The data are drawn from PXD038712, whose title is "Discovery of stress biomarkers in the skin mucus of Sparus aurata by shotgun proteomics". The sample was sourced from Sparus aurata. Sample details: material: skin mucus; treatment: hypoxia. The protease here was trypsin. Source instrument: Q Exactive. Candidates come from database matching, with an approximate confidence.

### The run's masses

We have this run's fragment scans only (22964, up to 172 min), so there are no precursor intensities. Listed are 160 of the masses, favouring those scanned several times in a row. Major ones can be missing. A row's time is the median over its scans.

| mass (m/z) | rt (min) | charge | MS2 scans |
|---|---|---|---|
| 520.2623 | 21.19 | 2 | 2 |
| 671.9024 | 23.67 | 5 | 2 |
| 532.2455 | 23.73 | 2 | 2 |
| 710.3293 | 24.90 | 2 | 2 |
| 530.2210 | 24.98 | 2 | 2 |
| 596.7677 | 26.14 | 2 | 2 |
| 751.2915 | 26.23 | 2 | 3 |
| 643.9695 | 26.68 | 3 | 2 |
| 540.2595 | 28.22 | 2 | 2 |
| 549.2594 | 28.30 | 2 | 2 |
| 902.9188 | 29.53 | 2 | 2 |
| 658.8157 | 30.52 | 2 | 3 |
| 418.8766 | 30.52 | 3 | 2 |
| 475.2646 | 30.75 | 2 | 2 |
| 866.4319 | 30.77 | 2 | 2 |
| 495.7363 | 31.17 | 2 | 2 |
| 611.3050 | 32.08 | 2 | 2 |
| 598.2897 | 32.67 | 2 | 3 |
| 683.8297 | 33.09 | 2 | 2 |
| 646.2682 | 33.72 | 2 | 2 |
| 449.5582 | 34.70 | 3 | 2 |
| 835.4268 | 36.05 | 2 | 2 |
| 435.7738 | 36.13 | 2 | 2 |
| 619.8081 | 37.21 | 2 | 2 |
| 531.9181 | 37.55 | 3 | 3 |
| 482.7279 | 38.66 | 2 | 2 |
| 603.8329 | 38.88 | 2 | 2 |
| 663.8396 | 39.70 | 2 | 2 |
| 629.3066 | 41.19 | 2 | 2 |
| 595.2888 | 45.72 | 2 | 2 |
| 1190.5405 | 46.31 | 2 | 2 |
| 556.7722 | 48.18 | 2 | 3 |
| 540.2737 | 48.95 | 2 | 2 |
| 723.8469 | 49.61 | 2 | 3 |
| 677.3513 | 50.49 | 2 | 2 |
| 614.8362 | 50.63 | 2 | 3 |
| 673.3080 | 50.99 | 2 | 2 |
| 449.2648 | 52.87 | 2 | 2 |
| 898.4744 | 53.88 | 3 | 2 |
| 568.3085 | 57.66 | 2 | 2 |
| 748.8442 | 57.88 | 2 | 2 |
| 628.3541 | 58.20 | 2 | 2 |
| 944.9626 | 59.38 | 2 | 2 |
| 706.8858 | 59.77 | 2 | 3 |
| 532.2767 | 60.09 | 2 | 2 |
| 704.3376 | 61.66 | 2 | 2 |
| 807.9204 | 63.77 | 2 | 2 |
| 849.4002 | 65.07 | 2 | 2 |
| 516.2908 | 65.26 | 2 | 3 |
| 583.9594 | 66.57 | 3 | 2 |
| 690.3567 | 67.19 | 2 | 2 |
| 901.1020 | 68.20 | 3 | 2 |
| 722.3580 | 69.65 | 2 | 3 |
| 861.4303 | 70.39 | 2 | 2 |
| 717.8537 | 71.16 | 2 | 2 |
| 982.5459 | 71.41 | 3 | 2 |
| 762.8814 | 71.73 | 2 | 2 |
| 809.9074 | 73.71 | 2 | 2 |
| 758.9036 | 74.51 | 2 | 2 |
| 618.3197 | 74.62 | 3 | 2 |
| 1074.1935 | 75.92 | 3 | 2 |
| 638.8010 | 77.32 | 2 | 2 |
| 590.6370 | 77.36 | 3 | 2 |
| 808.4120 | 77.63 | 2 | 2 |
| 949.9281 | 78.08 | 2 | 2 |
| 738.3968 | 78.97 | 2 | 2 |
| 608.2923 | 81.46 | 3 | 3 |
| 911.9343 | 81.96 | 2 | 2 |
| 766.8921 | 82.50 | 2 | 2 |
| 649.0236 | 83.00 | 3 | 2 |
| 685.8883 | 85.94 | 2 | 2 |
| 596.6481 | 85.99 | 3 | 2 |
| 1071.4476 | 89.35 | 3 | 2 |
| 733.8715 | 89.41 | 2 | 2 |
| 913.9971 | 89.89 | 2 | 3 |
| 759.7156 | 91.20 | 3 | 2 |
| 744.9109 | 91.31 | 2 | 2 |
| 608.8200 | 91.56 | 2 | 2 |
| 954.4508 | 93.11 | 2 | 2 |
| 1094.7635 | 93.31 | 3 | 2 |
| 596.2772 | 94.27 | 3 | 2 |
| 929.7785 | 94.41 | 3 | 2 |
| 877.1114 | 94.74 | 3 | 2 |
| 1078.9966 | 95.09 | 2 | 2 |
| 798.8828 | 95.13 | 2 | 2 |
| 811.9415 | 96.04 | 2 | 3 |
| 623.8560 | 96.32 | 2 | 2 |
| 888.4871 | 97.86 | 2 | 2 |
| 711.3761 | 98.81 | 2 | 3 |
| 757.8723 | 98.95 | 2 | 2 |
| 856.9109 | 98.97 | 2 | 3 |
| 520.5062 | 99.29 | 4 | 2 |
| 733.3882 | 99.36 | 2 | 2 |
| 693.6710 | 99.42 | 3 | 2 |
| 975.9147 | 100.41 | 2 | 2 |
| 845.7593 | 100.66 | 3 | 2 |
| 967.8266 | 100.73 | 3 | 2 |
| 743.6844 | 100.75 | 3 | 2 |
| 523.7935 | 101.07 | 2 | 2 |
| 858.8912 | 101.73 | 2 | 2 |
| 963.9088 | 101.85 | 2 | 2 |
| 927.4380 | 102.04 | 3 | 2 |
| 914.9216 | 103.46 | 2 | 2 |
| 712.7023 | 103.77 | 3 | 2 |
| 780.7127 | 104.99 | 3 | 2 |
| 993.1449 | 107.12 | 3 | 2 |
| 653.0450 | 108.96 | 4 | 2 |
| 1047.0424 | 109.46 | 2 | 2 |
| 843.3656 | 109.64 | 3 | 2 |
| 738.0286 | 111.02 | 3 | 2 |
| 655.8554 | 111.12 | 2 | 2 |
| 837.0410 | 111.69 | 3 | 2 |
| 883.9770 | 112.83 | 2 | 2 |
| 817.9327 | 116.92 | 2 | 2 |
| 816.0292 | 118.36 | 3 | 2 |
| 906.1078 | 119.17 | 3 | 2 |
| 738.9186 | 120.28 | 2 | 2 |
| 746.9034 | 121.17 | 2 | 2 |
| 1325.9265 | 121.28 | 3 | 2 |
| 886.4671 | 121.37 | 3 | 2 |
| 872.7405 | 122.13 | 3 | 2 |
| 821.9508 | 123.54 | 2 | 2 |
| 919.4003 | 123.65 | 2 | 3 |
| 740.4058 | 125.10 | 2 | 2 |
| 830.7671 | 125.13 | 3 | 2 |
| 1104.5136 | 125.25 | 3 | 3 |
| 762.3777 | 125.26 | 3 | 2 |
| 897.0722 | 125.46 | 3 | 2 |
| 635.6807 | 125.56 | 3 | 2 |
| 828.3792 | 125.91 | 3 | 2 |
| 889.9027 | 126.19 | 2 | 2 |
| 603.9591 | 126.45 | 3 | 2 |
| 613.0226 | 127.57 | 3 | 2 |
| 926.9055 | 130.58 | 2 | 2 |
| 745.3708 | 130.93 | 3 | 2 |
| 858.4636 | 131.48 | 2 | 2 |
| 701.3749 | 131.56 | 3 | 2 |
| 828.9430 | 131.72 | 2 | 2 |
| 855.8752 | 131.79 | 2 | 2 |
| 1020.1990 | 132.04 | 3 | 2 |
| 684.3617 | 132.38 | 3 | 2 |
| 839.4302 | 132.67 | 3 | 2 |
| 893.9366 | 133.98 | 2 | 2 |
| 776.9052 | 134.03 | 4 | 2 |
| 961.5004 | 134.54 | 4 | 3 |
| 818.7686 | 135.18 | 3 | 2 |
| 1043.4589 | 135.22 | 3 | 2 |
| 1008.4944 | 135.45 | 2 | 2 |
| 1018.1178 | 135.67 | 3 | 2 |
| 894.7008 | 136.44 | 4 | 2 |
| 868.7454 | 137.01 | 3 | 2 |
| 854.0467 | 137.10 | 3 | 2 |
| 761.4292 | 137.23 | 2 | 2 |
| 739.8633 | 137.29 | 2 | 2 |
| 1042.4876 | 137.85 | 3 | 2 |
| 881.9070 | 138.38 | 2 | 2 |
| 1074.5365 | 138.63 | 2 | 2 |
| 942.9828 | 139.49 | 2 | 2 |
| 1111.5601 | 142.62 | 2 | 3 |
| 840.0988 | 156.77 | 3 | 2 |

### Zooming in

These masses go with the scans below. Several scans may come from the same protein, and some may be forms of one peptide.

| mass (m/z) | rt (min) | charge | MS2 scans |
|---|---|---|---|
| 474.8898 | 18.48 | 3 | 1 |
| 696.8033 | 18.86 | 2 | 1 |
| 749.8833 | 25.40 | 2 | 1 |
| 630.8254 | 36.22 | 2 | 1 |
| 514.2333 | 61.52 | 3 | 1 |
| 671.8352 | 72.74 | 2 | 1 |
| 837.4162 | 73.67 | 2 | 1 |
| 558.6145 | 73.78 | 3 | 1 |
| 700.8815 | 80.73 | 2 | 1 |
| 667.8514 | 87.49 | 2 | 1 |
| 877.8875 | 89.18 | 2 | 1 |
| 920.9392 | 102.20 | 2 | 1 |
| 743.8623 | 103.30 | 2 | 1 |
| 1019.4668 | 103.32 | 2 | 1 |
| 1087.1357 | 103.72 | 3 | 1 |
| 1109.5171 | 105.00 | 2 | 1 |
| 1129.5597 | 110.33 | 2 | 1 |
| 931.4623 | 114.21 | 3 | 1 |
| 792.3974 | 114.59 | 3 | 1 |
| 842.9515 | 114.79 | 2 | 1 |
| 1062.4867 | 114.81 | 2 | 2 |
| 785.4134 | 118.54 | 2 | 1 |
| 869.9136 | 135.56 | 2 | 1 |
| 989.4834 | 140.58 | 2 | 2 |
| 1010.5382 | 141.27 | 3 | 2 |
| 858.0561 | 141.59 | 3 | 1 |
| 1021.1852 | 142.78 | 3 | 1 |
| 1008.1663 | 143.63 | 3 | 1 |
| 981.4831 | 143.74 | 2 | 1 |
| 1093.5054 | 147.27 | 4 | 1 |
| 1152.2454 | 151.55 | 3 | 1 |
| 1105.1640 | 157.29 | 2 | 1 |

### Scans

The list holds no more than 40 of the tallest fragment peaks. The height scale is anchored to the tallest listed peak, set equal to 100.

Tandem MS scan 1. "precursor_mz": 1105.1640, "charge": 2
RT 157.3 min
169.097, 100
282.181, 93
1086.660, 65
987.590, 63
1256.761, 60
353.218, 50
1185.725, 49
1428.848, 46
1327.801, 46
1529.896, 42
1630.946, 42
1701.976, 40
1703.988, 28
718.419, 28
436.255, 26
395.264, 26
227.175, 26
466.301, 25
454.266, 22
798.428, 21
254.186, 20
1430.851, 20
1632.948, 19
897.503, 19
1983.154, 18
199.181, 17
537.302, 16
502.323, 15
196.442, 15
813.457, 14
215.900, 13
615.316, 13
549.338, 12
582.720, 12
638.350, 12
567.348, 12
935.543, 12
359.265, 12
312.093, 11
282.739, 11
Sequences that fit:
  IIPAIATTTAAVVGLVCLELIK (prob. 0.99)
Source protein: E1 ubiquitin-activating enzyme (uba1, A0A671UQN0)
Explained peaks:
mz,ion
169.097,int PA
199.181,a2
227.175,b2
282.181,int IPA
353.218,int PAIA
395.264,b4
454.266,int PAIAT
502.323,y4
718.419,y6
987.590,y9
1086.660,y10
1185.725,y11
1256.761,y12
1327.801,y13
1428.848,y14
1529.896,y15
1630.946,y16
1701.976,y17
1983.154,y20

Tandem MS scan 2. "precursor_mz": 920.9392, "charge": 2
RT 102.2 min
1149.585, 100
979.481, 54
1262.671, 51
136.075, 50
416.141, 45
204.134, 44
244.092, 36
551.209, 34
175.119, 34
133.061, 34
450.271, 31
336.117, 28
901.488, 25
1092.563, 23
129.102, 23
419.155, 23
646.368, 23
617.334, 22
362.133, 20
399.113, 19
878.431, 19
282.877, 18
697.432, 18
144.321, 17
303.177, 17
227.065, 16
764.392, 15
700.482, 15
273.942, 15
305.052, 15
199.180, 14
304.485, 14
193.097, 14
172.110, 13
Sequences that fit:
  DQDGYLGITNENAFVGK (prob. 0.99)
Source protein: Carbonic anhydrase 6 (CA6, A0A671TLP4)
Explained peaks:
mz,ion
129.102,y1-H2O
136.075,imm(Y)
204.134,y2
227.065,b2-NH3
244.092,b2
336.117,int DGY
399.113,b4-NH3
416.141,b4
450.271,y4
764.392,y7
878.431,y8
979.481,y9
1092.563,y10
1149.585,y11
1262.671,y12

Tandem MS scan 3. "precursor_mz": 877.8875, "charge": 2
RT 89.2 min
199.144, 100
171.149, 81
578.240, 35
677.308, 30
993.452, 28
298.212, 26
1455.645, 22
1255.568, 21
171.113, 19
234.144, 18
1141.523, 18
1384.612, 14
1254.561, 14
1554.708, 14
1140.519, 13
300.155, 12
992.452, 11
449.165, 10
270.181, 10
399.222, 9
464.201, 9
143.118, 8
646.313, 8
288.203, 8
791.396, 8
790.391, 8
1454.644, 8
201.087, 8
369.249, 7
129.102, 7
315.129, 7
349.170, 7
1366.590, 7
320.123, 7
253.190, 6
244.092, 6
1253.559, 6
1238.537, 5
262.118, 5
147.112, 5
Sequences that fit: no peptide assigned

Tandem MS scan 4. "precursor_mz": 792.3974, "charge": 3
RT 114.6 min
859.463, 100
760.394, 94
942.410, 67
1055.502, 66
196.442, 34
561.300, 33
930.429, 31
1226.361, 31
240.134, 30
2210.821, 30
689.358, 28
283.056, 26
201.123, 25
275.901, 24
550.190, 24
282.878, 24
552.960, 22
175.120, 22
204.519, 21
Sequences that fit:
  APAPASTSSGDLFSNIVAQGETVR (prob. 0.90)
Source protein: Bifunctional glutamate/proline--tRNA ligase (EPRS1, A0A671YUF6)
Explained peaks:
mz,ion
175.120,y1
201.123,int TV
240.134,b3
561.300,y5
689.358,y6
760.394,y7
859.463,y8
942.410,b11
1055.502,b12

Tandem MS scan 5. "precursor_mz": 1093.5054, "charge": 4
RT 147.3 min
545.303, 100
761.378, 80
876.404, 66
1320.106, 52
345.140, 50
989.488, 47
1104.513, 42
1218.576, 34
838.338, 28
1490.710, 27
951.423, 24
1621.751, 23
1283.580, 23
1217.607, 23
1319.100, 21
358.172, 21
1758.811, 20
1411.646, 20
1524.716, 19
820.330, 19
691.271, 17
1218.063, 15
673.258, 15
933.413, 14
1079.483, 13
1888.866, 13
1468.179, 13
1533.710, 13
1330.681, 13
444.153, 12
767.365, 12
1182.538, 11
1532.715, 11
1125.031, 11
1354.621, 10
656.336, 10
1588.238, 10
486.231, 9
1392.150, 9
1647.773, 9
Sequences that fit:
  TQDMGSAFIQTQQLNAAMADTFLEHMC(cam)LLDIDSEPTTAR (prob. 0.99)
Source protein: Pyruvate kinase (PKM, A0A671VT28)
Explained peaks:
mz,ion
345.140,b3
358.172,int QTQ
486.231,int QTQQ
545.303,y5
656.336,y6-H2O
673.258,b7-H2O
691.271,b7
761.378,y7
820.330,b8-H2O
838.338,b8
876.404,y8
933.413,b9-H2O
951.423,b9
989.488,y9
1079.483,b10
1104.513,y10
1125.031,y19²⁺
1182.538,y20²⁺
1217.607,y11
1218.063,y21²⁺
1283.580,y22²⁺
1319.100,y23²⁺
1330.681,y12
1354.621,y24²⁺
1411.646,y25²⁺
1468.179,y26²⁺
1490.710,y13
1532.715,b14-NH3
1533.710,b14-NH3 13C
1621.751,y14
1758.811,y15

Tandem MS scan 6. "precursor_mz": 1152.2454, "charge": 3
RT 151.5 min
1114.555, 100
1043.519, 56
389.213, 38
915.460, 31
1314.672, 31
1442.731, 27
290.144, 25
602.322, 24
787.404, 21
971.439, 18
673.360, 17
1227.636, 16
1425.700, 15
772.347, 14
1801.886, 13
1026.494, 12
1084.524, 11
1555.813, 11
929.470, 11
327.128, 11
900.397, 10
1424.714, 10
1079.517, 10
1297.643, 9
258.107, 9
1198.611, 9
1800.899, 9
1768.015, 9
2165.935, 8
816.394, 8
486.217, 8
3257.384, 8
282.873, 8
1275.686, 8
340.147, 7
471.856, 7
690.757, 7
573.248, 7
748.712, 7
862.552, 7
Sequences that fit:
  VEQESQAQALLDQTINMLQSIAQQNANVVDR (prob. 0.99)
Source protein: Signal transducer and activator of transcription (stat6, A0A671XTV0)
Explained peaks:
mz,ion
258.107,int EQ
290.144,y2
340.147,b3-NH3
389.213,y3
486.217,b4
573.248,b5
602.322,y5
673.360,y6
772.347,b7
787.404,y7
900.397,b8
915.460,y8
971.439,b9
1026.494,y9-NH3
1043.519,y9
1084.524,b10
1114.555,y10
1227.636,y11
1297.643,y12-NH3
1314.672,y12
1424.714,y13-H2O
1425.700,y13-NH3
1442.731,y13
1555.813,y14
1800.899,y16

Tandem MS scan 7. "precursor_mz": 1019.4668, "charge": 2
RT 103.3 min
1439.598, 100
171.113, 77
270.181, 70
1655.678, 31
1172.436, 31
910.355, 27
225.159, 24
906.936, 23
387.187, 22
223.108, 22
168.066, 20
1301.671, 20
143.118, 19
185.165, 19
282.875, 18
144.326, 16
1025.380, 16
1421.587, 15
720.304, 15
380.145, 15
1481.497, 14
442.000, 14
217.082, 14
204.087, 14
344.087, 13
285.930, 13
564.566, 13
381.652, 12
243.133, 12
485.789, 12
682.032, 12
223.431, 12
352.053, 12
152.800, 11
Sequences that fit:
  VAVIDTPGLFDTC(cam)EDEEK (prob. 0.90)
Source protein: GTPase IMAP family member 9-like (LOC115573202, A0A671X384)
Explained peaks:
mz,ion
143.118,a2
171.113,b2
217.082,int DT
270.181,b3
387.187,y3-H2O
720.304,y12²⁺
910.355,y7
1025.380,y8
1172.436,y9
1421.587,y12-H2O
1439.598,y12
1655.678,y14

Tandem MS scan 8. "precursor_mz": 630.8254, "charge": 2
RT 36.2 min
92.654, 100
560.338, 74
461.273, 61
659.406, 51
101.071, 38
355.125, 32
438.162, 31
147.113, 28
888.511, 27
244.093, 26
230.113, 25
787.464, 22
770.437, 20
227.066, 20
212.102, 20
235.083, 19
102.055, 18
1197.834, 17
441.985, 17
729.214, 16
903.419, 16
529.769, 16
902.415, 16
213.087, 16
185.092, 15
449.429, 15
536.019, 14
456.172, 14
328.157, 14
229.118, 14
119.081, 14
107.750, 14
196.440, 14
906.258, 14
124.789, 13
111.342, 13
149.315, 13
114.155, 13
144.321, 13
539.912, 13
Sequences that fit:
  EDQTQVVSNLK (prob. 0.99)
Source protein: Talin 1 (TLN1, A0A671YKR0) (or a close relative)
Explained peaks:
mz,ion
101.071,imm(Q)
102.055,a1
147.113,y1
227.066,b2-H2O
355.125,b3-H2O
456.172,b4-H2O
461.273,y4
560.338,y5
659.406,y6
770.437,y7-NH3
787.464,y7
888.511,y8

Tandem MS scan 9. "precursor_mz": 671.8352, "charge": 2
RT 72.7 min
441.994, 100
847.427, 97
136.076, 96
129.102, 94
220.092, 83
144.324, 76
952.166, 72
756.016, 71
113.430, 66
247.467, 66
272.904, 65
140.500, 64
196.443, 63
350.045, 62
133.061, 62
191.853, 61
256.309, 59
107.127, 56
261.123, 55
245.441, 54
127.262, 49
Sequences that fit:
  LPQPPEGQIYSN (prob. 0.90)
Source protein: Ubiquitin-conjugating enzyme E2 variant 1 (A0A671UAJ3)
Explained peaks:
mz,ion
133.061,y1
136.076,imm(Y)
220.092,y2
847.427,b8

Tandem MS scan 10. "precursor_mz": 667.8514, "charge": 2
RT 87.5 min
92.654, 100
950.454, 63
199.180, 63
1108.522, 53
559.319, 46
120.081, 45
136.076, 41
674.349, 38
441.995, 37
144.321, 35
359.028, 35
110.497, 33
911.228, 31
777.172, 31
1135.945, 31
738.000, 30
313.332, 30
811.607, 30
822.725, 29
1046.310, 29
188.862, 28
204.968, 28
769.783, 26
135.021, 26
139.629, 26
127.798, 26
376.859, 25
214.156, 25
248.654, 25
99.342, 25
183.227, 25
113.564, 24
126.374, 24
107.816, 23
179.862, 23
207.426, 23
Sequences that fit:
  LISAFEN(deam)GDIVR (prob. 0.80)
  none of these (prob. 0.20)
Source protein: N-acetylneuraminate lyase (npl, A0A671X4G8), if the peptide is right
Explained peaks:
mz,ion
120.081,imm(F)
199.180,a2
559.319,y5
674.349,y6
950.454,y8
1108.522,y10

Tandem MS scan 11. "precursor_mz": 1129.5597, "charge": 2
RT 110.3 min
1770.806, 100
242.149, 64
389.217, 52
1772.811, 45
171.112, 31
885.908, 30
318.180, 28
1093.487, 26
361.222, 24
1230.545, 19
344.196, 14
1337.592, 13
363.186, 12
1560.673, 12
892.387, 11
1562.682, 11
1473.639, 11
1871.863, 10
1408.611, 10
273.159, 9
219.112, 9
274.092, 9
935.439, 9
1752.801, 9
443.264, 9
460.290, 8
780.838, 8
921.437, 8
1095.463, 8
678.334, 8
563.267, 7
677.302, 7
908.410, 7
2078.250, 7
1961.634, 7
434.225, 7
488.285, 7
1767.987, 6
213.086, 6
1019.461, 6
Sequences that fit: no confident match

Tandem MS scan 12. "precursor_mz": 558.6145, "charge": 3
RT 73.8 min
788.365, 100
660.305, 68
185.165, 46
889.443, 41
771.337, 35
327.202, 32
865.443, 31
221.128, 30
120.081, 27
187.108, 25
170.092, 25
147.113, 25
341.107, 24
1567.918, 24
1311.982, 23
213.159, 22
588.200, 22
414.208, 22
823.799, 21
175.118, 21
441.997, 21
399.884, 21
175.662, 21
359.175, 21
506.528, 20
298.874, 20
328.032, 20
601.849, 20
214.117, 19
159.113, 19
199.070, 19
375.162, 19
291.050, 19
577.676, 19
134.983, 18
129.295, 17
Sequences that fit:
  LVNMLESVQDNQQR (prob. 0.90)
Source protein: Caveolae associated protein 2a (CAVIN2, A0A671W2Q9)
Explained peaks:
mz,ion
175.118,y1
185.165,a2
213.159,b2
327.202,b3
359.175,int NML
414.208,y3-NH3
660.305,y5
771.337,y6-NH3
788.365,y6

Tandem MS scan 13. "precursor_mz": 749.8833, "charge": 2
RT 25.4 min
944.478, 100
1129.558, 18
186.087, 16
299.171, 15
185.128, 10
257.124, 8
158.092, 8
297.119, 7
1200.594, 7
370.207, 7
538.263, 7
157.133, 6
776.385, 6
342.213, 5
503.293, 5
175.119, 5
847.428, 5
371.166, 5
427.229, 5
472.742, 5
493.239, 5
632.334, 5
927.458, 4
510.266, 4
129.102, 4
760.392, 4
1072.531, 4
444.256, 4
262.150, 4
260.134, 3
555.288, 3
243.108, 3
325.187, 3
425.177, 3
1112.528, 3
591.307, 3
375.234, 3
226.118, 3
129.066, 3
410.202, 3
Sequences that fit:
  LANAGQPSQEQLSR (prob. 0.99)
Source protein: Si:dkey-219e21.4 (si:dkey-219e21.4, A0A671XPJ2)
Explained peaks:
mz,ion
129.066,int AG
157.133,a2
158.092,y1-NH3
175.119,y1
185.128,b2
186.087,int AN
226.118,int QP
243.108,int NAG
257.124,int ANA
262.150,y2
299.171,b3
342.213,a4
370.207,b4
371.166,int NAGQ
375.234,y3
410.202,b5-NH3
427.229,b5
472.742,y8²⁺
503.293,y4
538.263,b6-NH3
555.288,b6
632.334,y5
760.392,y6
847.428,y7
927.458,y8-NH3
944.478,y8
1072.531,y9
1112.528,y10-NH3
1129.558,y10
1200.594,y11

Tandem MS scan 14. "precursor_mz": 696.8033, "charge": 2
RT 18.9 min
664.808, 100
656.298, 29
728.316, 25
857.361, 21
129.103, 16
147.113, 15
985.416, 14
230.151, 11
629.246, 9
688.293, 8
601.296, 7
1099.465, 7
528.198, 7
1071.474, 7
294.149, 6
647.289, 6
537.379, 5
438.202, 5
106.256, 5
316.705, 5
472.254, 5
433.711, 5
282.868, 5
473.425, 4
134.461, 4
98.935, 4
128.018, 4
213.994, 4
Sequences that fit:
  C(cam)RN(-nh3)NTVEQNM(ox)K (prob. 0.35)
  C(cam)RNN(-nh3)TVEQNM(ox)K (prob. 0.35)
  none of these (prob. 0.30)
The site of the modification is ambiguous.
Source protein: Bifunctional glutamate/proline--tRNA ligase (EPRS1, A0A671YUF6), if the peptide is right
Explained peaks, assuming the first:
mz,ion
129.103,y1-H2O
147.113,y1
230.151,y2-CH4SO
294.149,y2
472.254,y4-CH4SO
528.198,b4
601.296,y5-CH4SO
629.246,b5
647.289,y5-H2O
664.808,parent-CH4SO²⁺
688.293,parent-NH3²⁺
728.316,b6
857.361,b7
985.416,b8
1099.465,b9

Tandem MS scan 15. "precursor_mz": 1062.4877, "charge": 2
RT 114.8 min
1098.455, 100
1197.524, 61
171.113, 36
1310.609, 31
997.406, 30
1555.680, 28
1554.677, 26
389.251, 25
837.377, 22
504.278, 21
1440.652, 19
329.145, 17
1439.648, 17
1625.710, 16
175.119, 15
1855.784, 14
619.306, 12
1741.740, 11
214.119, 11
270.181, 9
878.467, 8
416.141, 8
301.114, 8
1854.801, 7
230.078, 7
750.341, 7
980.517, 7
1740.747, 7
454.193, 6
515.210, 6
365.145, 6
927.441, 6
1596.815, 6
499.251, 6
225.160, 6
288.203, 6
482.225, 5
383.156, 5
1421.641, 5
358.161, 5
Sequences that fit:
  AVVNDADELVTC(cam)SMDDTLR (prob. 0.99)
Source protein: WD repeat domain 1 (WDR1, A0A671UFW9)
Explained peaks:
mz,ion
171.113,b2
175.119,y1
214.119,int VN
230.078,int ND
270.181,b3
288.203,y2
301.114,int NDA
329.145,int VND
358.161,int DEL
389.251,y3
416.141,int NDAD
482.225,b5-NH3
499.251,b5
504.278,y4
619.306,y5
750.341,y6
837.377,y7
927.441,b9
997.406,y8
1098.455,y9
1197.524,y10
1310.609,y11
1421.641,y12-H2O
1439.648,y12
1440.652,y12 13C
1554.677,y13
1555.680,y13 13C
1625.710,y14
1740.747,y15
1741.740,y15 13C

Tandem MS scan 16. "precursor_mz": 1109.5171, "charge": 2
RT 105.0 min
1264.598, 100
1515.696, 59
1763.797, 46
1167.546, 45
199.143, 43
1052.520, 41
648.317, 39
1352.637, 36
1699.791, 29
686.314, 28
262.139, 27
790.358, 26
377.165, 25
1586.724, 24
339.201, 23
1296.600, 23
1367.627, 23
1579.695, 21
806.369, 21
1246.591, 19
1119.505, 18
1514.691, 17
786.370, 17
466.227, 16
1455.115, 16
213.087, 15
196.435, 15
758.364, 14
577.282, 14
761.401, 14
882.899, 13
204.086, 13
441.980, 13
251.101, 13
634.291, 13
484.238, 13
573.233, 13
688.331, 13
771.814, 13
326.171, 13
Sequences that fit:
  GTITEMAYSPN(deam)GAYLATVDDK (prob. 0.90)
Source protein: WD repeat domain 1 (WDR1, A0A671UFW9)
Explained peaks:
mz,ion
262.139,y2
377.165,y3
484.238,b5-H2O
577.282,y5
648.317,y6
686.314,b7-H2O
761.401,y7
1052.520,y10
1167.546,y11
1246.591,y12-H2O
1264.598,y12
1514.691,y14

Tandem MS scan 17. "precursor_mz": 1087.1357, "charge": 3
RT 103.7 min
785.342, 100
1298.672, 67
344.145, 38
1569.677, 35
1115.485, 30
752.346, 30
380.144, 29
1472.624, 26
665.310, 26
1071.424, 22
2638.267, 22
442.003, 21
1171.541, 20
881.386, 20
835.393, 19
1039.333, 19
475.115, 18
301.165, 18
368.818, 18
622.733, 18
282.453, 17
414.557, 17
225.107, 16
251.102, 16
Sequences that fit:
  IDDIYGDQHLVC(cam)TC(cam)PPMEAYESPYEEK (prob. 0.90)
Source protein: Glycine cleavage system P protein (GLDC, A0A671UM37)
Explained peaks:
mz,ion
344.145,b3
380.144,int YES
665.310,y5
752.346,y6
785.342,y13²⁺
881.386,y7
1115.485,y9
1472.624,y12
1569.677,y13

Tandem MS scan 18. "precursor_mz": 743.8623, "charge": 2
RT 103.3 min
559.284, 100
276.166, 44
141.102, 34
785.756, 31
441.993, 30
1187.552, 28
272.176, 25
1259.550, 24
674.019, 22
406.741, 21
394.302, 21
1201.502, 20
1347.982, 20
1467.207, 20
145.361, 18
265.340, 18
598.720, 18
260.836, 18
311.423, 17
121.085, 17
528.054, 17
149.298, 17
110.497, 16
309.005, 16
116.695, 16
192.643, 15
Sequences that fit:
  LWDDGIIDPADTR (prob. 0.90)
Source protein: Methylcrotonoyl-CoA carboxylase beta chain, mitochondrial (MCCC2, A0A671XJV2)
Explained peaks:
mz,ion
272.176,a2
276.166,y2
559.284,y5
1187.552,y11

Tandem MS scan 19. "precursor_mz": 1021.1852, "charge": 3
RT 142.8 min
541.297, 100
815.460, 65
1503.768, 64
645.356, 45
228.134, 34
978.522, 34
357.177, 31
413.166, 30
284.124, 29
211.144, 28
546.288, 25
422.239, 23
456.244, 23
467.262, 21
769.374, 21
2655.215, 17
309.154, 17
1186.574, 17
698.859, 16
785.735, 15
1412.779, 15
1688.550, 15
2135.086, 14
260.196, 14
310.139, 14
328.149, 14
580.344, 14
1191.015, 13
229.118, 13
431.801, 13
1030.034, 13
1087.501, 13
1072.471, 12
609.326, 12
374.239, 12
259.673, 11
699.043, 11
Sequences that fit:
  NIEVTTEPTEAPLYPADELYGIVGDNLK (prob. 0.90)
Source protein: Methylcrotonoyl-CoA carboxylase beta chain, mitochondrial (MCCC2, A0A671XJV2)
Explained peaks:
mz,ion
211.144,int PL
228.134,b2
229.118,int EV
260.196,y2
284.124,int PAD
310.139,int TEP-H2O
328.149,int TEP
357.177,b3
374.239,y3
413.166,int PADE
456.244,b4
546.288,y5
609.326,int PTEAPL
645.356,y6
769.374,b7-H2O
815.460,y8
978.522,y9
1503.768,y14

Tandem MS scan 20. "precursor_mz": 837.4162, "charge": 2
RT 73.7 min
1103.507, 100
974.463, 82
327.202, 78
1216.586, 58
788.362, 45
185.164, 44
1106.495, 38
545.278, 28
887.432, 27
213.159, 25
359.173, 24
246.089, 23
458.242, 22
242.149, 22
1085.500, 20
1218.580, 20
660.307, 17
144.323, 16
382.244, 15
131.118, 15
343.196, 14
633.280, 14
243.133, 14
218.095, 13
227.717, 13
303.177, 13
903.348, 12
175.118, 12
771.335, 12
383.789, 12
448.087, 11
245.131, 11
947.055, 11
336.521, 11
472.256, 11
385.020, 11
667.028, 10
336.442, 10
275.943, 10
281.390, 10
Same neutral mass as scan 12, at another charge and at about the same time. Shared peaks include scan 12's b2, b3, y1, y5 and y6.
Sequences that fit:
  LVNMLESVQDNQQR (prob. 0.99)
Source protein: Caveolae associated protein 2a (CAVIN2, A0A671W2Q9)
Explained peaks:
mz,ion
175.118,y1
185.164,a2
213.159,b2
218.095,int NM-CO
243.133,int LE
245.131,int ML
246.089,int NM
303.177,y2
327.202,b3
359.173,int NML
458.242,b4
545.278,y4
660.307,y5
771.335,y6-NH3
788.362,y6
887.432,y7
974.463,y8
1085.500,y9-H2O
1103.507,y9
1216.586,y10

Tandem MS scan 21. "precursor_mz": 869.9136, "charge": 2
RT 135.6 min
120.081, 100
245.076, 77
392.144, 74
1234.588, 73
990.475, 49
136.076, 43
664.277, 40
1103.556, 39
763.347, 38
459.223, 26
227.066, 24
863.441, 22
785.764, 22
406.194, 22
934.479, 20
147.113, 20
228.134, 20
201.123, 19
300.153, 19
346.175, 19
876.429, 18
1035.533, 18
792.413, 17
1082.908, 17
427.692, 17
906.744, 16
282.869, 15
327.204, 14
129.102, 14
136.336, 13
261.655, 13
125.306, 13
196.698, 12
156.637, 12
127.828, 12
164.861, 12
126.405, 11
Sequences that fit:
  EDFIMLNLVEESGDK (prob. 0.99)
Source protein: Anterior gradient 1 (agr1, A0A671VTW1)
Explained peaks:
mz,ion
120.081,imm(F)
129.102,y1-H2O
147.113,y1
227.066,b2-H2O
228.134,int LN
245.076,b2
327.204,int NLV
392.144,b3
406.194,y4
664.277,y6
763.347,y7
876.429,y8
990.475,y9
1103.556,y10
1234.588,y11

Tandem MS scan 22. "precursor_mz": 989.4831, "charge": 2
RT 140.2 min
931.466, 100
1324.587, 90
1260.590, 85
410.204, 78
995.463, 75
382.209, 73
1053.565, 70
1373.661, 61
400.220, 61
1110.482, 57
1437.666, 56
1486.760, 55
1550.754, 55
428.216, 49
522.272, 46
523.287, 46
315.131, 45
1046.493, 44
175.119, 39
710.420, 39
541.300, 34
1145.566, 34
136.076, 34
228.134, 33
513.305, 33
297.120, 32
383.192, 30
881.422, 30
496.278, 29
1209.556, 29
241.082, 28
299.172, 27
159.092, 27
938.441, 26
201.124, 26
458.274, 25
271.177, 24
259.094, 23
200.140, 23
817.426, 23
Sequences that fit:
  EAGGILLDVDGGPFDLM(ox)SR (prob. 0.99)
Source protein: Inositol-1-monophosphatase (LOC115570187, A0A671WGG2)
Explained peaks:
mz,ion
175.119,y1
228.134,int GGI
297.120,b4-H2O
299.172,int AGGI
315.131,b4
400.220,a5
410.204,b5-H2O
428.216,b5
458.274,y4-CH4SO
513.305,a6
522.272,y4
523.287,b6-H2O
541.300,b6
817.426,y7-CH4SO
881.422,y7
931.466,y9-CH4SO
938.441,y8
995.463,y9
1046.493,y10-CH4SO
1110.482,y10
1145.566,y11-CH4SO
1209.556,y11
1260.590,y12-CH4SO
1324.587,y12
1437.666,y13
1486.760,y14-CH4SO
1550.754,y14

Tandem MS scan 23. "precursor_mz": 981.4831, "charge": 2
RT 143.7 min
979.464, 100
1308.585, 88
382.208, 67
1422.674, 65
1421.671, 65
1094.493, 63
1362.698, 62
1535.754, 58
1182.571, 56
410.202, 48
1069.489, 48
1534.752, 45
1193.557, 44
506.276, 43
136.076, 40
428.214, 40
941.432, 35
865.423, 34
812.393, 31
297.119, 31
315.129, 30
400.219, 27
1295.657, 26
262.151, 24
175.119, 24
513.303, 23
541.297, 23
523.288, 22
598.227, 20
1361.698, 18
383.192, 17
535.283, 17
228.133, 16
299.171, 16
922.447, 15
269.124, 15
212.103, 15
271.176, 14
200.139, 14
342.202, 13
Against scan 22, this peptide measures about 16.00 Da lighter. Recurring here: scan 22's b4, b5, b6 and y1. Shifted by that mass: that scan's y4 to 506.276, y7 to 865.423, y8 to 922.447, y9 to 979.464, y10 to 1094.493.
Sequences that fit:
  EAGGILLDVDGGPFDLMSR (prob. 0.99)
Source protein: Inositol-1-monophosphatase (LOC115570187, A0A671WGG2)
Explained peaks:
mz,ion
175.119,y1
212.103,int GGP
228.133,int GGI
262.151,y2
297.119,b4-H2O
299.171,int AGGI
315.129,b4
342.202,int LLD
400.219,a5
410.202,b5-H2O
428.214,b5
506.276,y4
513.303,a6
523.288,b6-H2O
541.297,b6
865.423,y7
922.447,y8
979.464,y9
1094.493,y10
1193.557,y11
1308.585,y12
1421.671,y13
1422.674,y13 13C
1534.752,y14
1535.754,y14 13C
Probably co-isolated: QNC(cam)FDDFQC(cam)AAEYLIQENYTTASR/3 at m/z 982.09, with y5 535.283, y7 812.393, y8 941.432, y9 1069.489, y10 1182.571, y11 1295.657

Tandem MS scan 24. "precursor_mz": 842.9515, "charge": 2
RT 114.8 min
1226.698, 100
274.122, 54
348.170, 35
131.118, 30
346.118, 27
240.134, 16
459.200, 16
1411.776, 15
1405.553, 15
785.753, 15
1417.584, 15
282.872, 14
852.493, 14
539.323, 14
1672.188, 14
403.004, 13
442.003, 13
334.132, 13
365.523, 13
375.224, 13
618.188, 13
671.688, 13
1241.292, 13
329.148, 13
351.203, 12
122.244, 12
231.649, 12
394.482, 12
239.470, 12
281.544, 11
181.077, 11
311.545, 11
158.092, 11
Sequences that fit:
  LC(cam)GQPGLTVALAELDK (prob. 0.60)
  none of these (prob. 0.40)
Source protein: Bifunctional glutamate/proline--tRNA ligase (EPRS1, A0A671YUF6), if the peptide is right
Explained peaks:
mz,ion
274.122,b2
346.118,int C(cam)GQ
375.224,y3
459.200,b4
1226.698,y12
1411.776,y14

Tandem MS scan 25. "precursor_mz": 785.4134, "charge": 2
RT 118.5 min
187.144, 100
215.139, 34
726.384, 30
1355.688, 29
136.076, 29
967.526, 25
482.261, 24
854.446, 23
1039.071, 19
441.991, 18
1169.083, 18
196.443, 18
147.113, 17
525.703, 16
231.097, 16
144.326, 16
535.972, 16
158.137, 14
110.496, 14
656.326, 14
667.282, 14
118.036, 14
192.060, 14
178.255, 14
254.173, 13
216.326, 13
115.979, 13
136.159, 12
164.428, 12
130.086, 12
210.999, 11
Sequences that fit:
  TLTESALQMLYTAK (prob. 0.90)
Source protein: Talin 1 (TLN1, A0A671YKR0)
Explained peaks:
mz,ion
130.086,y1-NH3
136.076,imm(Y)
147.113,y1
187.144,a2
215.139,b2
231.097,int TE
482.261,y4
726.384,y6
854.446,y7
967.526,y8
1355.688,y12

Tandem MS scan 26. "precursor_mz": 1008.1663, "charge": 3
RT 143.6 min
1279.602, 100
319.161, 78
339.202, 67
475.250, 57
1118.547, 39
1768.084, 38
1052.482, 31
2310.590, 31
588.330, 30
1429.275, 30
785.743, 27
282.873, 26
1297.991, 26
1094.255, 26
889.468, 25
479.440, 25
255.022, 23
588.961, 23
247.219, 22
Sequences that fit:
  AAIGHPFDENLNPLQTWC(cam)EQLLGVN(deam)GK (prob. 0.55)
  none of these (prob. 0.45)
Source protein: Signal transducer and activator of transcription (stat6, A0A671XTV0), if the peptide is right
Explained peaks:
mz,ion
319.161,y3
339.202,int PLQ
475.250,y5
588.330,y6
1052.482,b10
1118.547,y10
1279.602,b12

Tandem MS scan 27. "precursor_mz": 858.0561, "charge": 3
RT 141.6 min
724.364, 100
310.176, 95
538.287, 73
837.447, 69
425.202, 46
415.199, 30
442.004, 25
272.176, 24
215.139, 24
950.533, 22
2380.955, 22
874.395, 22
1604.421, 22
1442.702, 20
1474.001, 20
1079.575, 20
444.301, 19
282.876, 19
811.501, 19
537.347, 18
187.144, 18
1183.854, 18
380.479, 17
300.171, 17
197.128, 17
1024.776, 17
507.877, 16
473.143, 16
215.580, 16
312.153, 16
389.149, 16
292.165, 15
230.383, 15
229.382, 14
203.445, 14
Sequences that fit:
  ITLDDANMENC(cam)SEELLWLDYK (prob. 0.90)
Source protein: Pyruvate kinase (PKM, A0A671VT28)
Explained peaks:
mz,ion
187.144,a2
197.128,b2-H2O
215.139,b2
272.176,int LW-CO
292.165,y2-H2O
300.171,int LW
310.176,y2
415.199,int WLD
425.202,y3
538.287,y4
724.364,y5
837.447,y6
874.395,b8
950.533,y7
1079.575,y8

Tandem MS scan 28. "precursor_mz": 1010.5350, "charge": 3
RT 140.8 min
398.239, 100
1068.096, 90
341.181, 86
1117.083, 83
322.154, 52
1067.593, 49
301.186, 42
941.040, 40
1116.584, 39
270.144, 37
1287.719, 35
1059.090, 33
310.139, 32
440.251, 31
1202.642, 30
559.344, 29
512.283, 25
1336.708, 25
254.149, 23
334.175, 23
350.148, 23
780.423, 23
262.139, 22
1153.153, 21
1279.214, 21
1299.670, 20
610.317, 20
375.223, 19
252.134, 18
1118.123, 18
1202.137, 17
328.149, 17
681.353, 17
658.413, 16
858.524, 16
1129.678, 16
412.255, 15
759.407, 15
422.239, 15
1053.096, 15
Sequences that fit:
  GLTSPTAAVPSS(ph)PVDRGQVSAITVVALLDK (prob. 0.75)
  GLTSPTAAVPS(ph)SPVDRGQVSAITVVALLDK (prob. 0.10)
The site of the modification is ambiguous.
Source protein: Caveolae associated protein 2a (CAVIN2, A0A671W2Q9)
Explained peaks, assuming the first:
mz,ion
252.134,int PTA-H2O
254.149,b3-H2O
262.139,y2
270.144,int PTA
341.181,b4-H2O
375.223,y3
440.251,int PTAAV
559.344,y5
610.317,b7-H2O
658.413,y6
681.353,b8-H2O
780.423,b9-H2O
858.524,y8
941.040,y18²⁺
1067.593,y21-H3PO4²⁺
1068.096,y21-H3PO4²⁺ 13C
1116.584,y21²⁺
1117.083,y21²⁺ 13C
1129.678,y11

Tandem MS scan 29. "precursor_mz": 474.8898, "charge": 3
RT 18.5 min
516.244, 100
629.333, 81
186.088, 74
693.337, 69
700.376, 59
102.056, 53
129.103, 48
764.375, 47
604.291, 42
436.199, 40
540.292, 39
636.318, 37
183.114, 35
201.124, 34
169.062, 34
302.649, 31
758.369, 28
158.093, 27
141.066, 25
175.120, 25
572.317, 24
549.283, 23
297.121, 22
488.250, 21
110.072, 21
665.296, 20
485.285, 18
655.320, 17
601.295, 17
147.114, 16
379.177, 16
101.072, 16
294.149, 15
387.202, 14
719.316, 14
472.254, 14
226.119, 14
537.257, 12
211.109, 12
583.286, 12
Sequences that fit:
  TREELEENQM(ox)K (prob. 0.99)
Source protein: ATP-binding cassette sub-family F member 2 (ABCF2, A0A671YEQ8)
Explained peaks:
mz,ion
101.072,imm(Q)
102.056,imm(E)
129.103,y1-H2O
147.114,y1
294.149,y2
387.202,b3
472.254,y4-CH4SO
488.250,a4
516.244,b4
601.295,y5-CH4SO
629.333,b5
665.296,y5
758.369,b6

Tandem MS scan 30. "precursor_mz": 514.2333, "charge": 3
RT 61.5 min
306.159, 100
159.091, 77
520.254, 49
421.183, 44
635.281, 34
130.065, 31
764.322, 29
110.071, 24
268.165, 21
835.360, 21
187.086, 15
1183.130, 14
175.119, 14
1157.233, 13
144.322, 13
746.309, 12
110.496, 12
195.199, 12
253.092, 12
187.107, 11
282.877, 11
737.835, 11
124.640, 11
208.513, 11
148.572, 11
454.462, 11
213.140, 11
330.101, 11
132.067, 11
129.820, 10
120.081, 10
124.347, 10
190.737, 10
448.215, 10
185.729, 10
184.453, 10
Sequences that fit:
  PAHDVWAEDVDMR (prob. 0.99)
Source protein: Pyruvate kinase (PKM, A0A671VT28)
Explained peaks:
mz,ion
110.071,imm(H)
159.091,imm(W)
175.119,y1
253.092,int HD
306.159,b3
421.183,b4
520.254,b5
635.281,y5
746.309,y6-H2O
764.322,y6
835.360,y7

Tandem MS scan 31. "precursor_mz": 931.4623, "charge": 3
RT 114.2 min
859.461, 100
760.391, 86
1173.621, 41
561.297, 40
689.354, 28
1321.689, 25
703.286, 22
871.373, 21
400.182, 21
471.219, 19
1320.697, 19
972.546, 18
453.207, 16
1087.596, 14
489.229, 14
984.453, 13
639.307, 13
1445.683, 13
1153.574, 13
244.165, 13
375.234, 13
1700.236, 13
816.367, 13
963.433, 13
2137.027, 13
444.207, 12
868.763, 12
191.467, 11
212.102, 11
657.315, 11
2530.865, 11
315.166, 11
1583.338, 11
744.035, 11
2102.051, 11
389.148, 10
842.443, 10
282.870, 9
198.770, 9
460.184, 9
Against scan 4, this peptide measures about 417.19 Da heavier. The peaks in common include scan 4's y5, y6, y7 and y8. Moved by the same mass: scan 4's b3 to 657.315 (b8 here).
Sequences that fit:
  AASTSAPAPASTSSGDLFSNIVAQGETVR (prob. 0.90)
Source protein: Bifunctional glutamate/proline--tRNA ligase (EPRS1, A0A671YUF6)
Explained peaks:
mz,ion
212.102,b3-H2O
315.166,int SNI
375.234,y3
400.182,b5-H2O
444.207,int PASTS
471.219,b6-H2O
489.229,b6
561.297,y5
639.307,b8-H2O
657.315,b8
689.354,y6
760.391,y7
859.461,y8
972.546,y9
1173.621,y11
1320.697,y12

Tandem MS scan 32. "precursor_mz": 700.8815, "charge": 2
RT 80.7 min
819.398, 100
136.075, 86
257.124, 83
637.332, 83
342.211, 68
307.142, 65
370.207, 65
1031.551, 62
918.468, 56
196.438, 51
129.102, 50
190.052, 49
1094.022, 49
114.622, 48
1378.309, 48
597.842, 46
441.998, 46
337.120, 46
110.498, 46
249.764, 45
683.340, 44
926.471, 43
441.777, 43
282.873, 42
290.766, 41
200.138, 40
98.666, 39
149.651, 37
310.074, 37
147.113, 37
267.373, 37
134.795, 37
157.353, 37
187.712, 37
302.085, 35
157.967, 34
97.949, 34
Sequences that fit:
  AANILVADNLVC(cam)K (prob. 0.99)
Source protein: a variant or close relative of Tyrosine-protein kinase (SRC, A0A671UFJ5)
Explained peaks:
mz,ion
129.102,y1-H2O
147.113,y1
257.124,b3
307.142,y2
342.211,a4
370.207,b4
819.398,y7
918.468,y8
1031.551,y9

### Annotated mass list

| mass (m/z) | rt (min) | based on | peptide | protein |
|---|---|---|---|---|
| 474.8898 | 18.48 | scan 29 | TREELEENQM(ox)K | ABCF2 |
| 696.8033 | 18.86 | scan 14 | C(cam)RN(-nh3)NTVEQNM(ox)K (only a guess) | EPRS1, if the peptide is right |
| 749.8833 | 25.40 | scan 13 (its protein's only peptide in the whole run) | LANAGQPSQEQLSR | si:dkey-219e21.4 (rests on one peptide) |
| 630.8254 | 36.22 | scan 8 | EDQTQVVSNLK | TLN1 (or a close relative) |
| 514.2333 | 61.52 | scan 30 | PAHDVWAEDVDMR | PKM |
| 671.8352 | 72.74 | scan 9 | LPQPPEGQIYSN | Ubiquitin-conjugating enzyme E2 variant 1 (A0A671UAJ3) |
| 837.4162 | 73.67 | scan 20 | LVNMLESVQDNQQR | CAVIN2 |
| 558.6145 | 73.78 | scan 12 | LVNMLESVQDNQQR | CAVIN2 |
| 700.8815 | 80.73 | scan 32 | AANILVADNLVC(cam)K | a variant or close relative of SRC |
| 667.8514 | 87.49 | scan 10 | LISAFEN(deam)GDIVR (uncertain) | npl, if the peptide is right |
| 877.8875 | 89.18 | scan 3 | no label | - |
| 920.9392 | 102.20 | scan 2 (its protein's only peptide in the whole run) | DQDGYLGITNENAFVGK | CA6 (rests on one peptide) |
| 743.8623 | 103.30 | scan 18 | LWDDGIIDPADTR | MCCC2 |
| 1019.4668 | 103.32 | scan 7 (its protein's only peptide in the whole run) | VAVIDTPGLFDTC(cam)EDEEK | GTPase IMAP family member 9-like (A0A671X384) (rests on one peptide) |
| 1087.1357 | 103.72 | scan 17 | IDDIYGDQHLVC(cam)TC(cam)PPMEAYESPYEEK | GLDC |
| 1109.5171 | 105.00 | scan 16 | GTITEMAYSPN(deam)GAYLATVDDK | WDR1 |
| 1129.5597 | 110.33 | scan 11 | no label | - |
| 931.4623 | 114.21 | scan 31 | AASTSAPAPASTSSGDLFSNIVAQGETVR | EPRS1 |
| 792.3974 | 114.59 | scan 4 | APAPASTSSGDLFSNIVAQGETVR | EPRS1 |
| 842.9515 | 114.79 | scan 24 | LC(cam)GQPGLTVALAELDK (uncertain) | EPRS1, if the peptide is right |
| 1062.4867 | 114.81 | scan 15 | AVVNDADELVTC(cam)SMDDTLR | WDR1 |
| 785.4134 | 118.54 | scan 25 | TLTESALQMLYTAK | TLN1 |
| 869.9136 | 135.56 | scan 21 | EDFIMLNLVEESGDK | agr1 |
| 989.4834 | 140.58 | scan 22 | EAGGILLDVDGGPFDLM(ox)SR | Inositol-1-monophosphatase (A0A671WGG2) |
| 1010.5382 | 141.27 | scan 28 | GLTSPTAAVPSS(ph)PVDRGQVSAITVVALLDK (site uncertain) | CAVIN2 |
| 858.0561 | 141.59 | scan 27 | ITLDDANMENC(cam)SEELLWLDYK | PKM |
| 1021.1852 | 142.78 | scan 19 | NIEVTTEPTEAPLYPADELYGIVGDNLK | MCCC2 |
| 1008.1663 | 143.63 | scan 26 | AAIGHPFDENLNPLQTWC(cam)EQLLGVN(deam)GK (uncertain) | stat6, if the peptide is right |
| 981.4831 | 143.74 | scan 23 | EAGGILLDVDGGPFDLMSR | Inositol-1-monophosphatase (A0A671WGG2) |
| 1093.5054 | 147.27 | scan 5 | TQDMGSAFIQTQQLNAAMADTFLEHMC(cam)LLDIDSEPTTAR | PKM |
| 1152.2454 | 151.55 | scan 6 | VEQESQAQALLDQTINMLQSIAQQNANVVDR | stat6 |
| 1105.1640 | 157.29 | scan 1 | IIPAIATTTAAVVGLVCLELIK | uba1 |

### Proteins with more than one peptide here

- Scans 4 and 31: 2 peptides of Bifunctional glutamate/proline--tRNA ligase (EPRS1, A0A671YUF6). These scans cover residues 746-774 of its 1675 residues. Scans 14 and 24 may belong here too.
- Scans 5, 27 and 30: 3 peptides of Pyruvate kinase (PKM, A0A671VT28). These scans cover residues 27-65, 164-184 and 499-511 of its 553 residues.
- Scans 8 and 25: 2 peptides of Talin 1 (TLN1, A0A671YKR0). These scans cover residues 1299-1309 and 1770-1783 of its 2545 residues. 1 of the peptides could also come from a close relative.
- Scans 12, 20 and 28: 2 peptides of Caveolae associated protein 2a (CAVIN2, A0A671W2Q9). These scans cover residues 60-103 of its 503 residues.
- Scans 15 and 16: 2 peptides of WD repeat domain 1 (WDR1, A0A671UFW9). These scans cover residues 371-389 and 490-510 of its 602 residues.
- Scans 18 and 19: 2 peptides of Methylcrotonoyl-CoA carboxylase beta chain, mitochondrial (MCCC2, A0A671XJV2). These scans cover residues 300-327 and 527-539 of its 564 residues.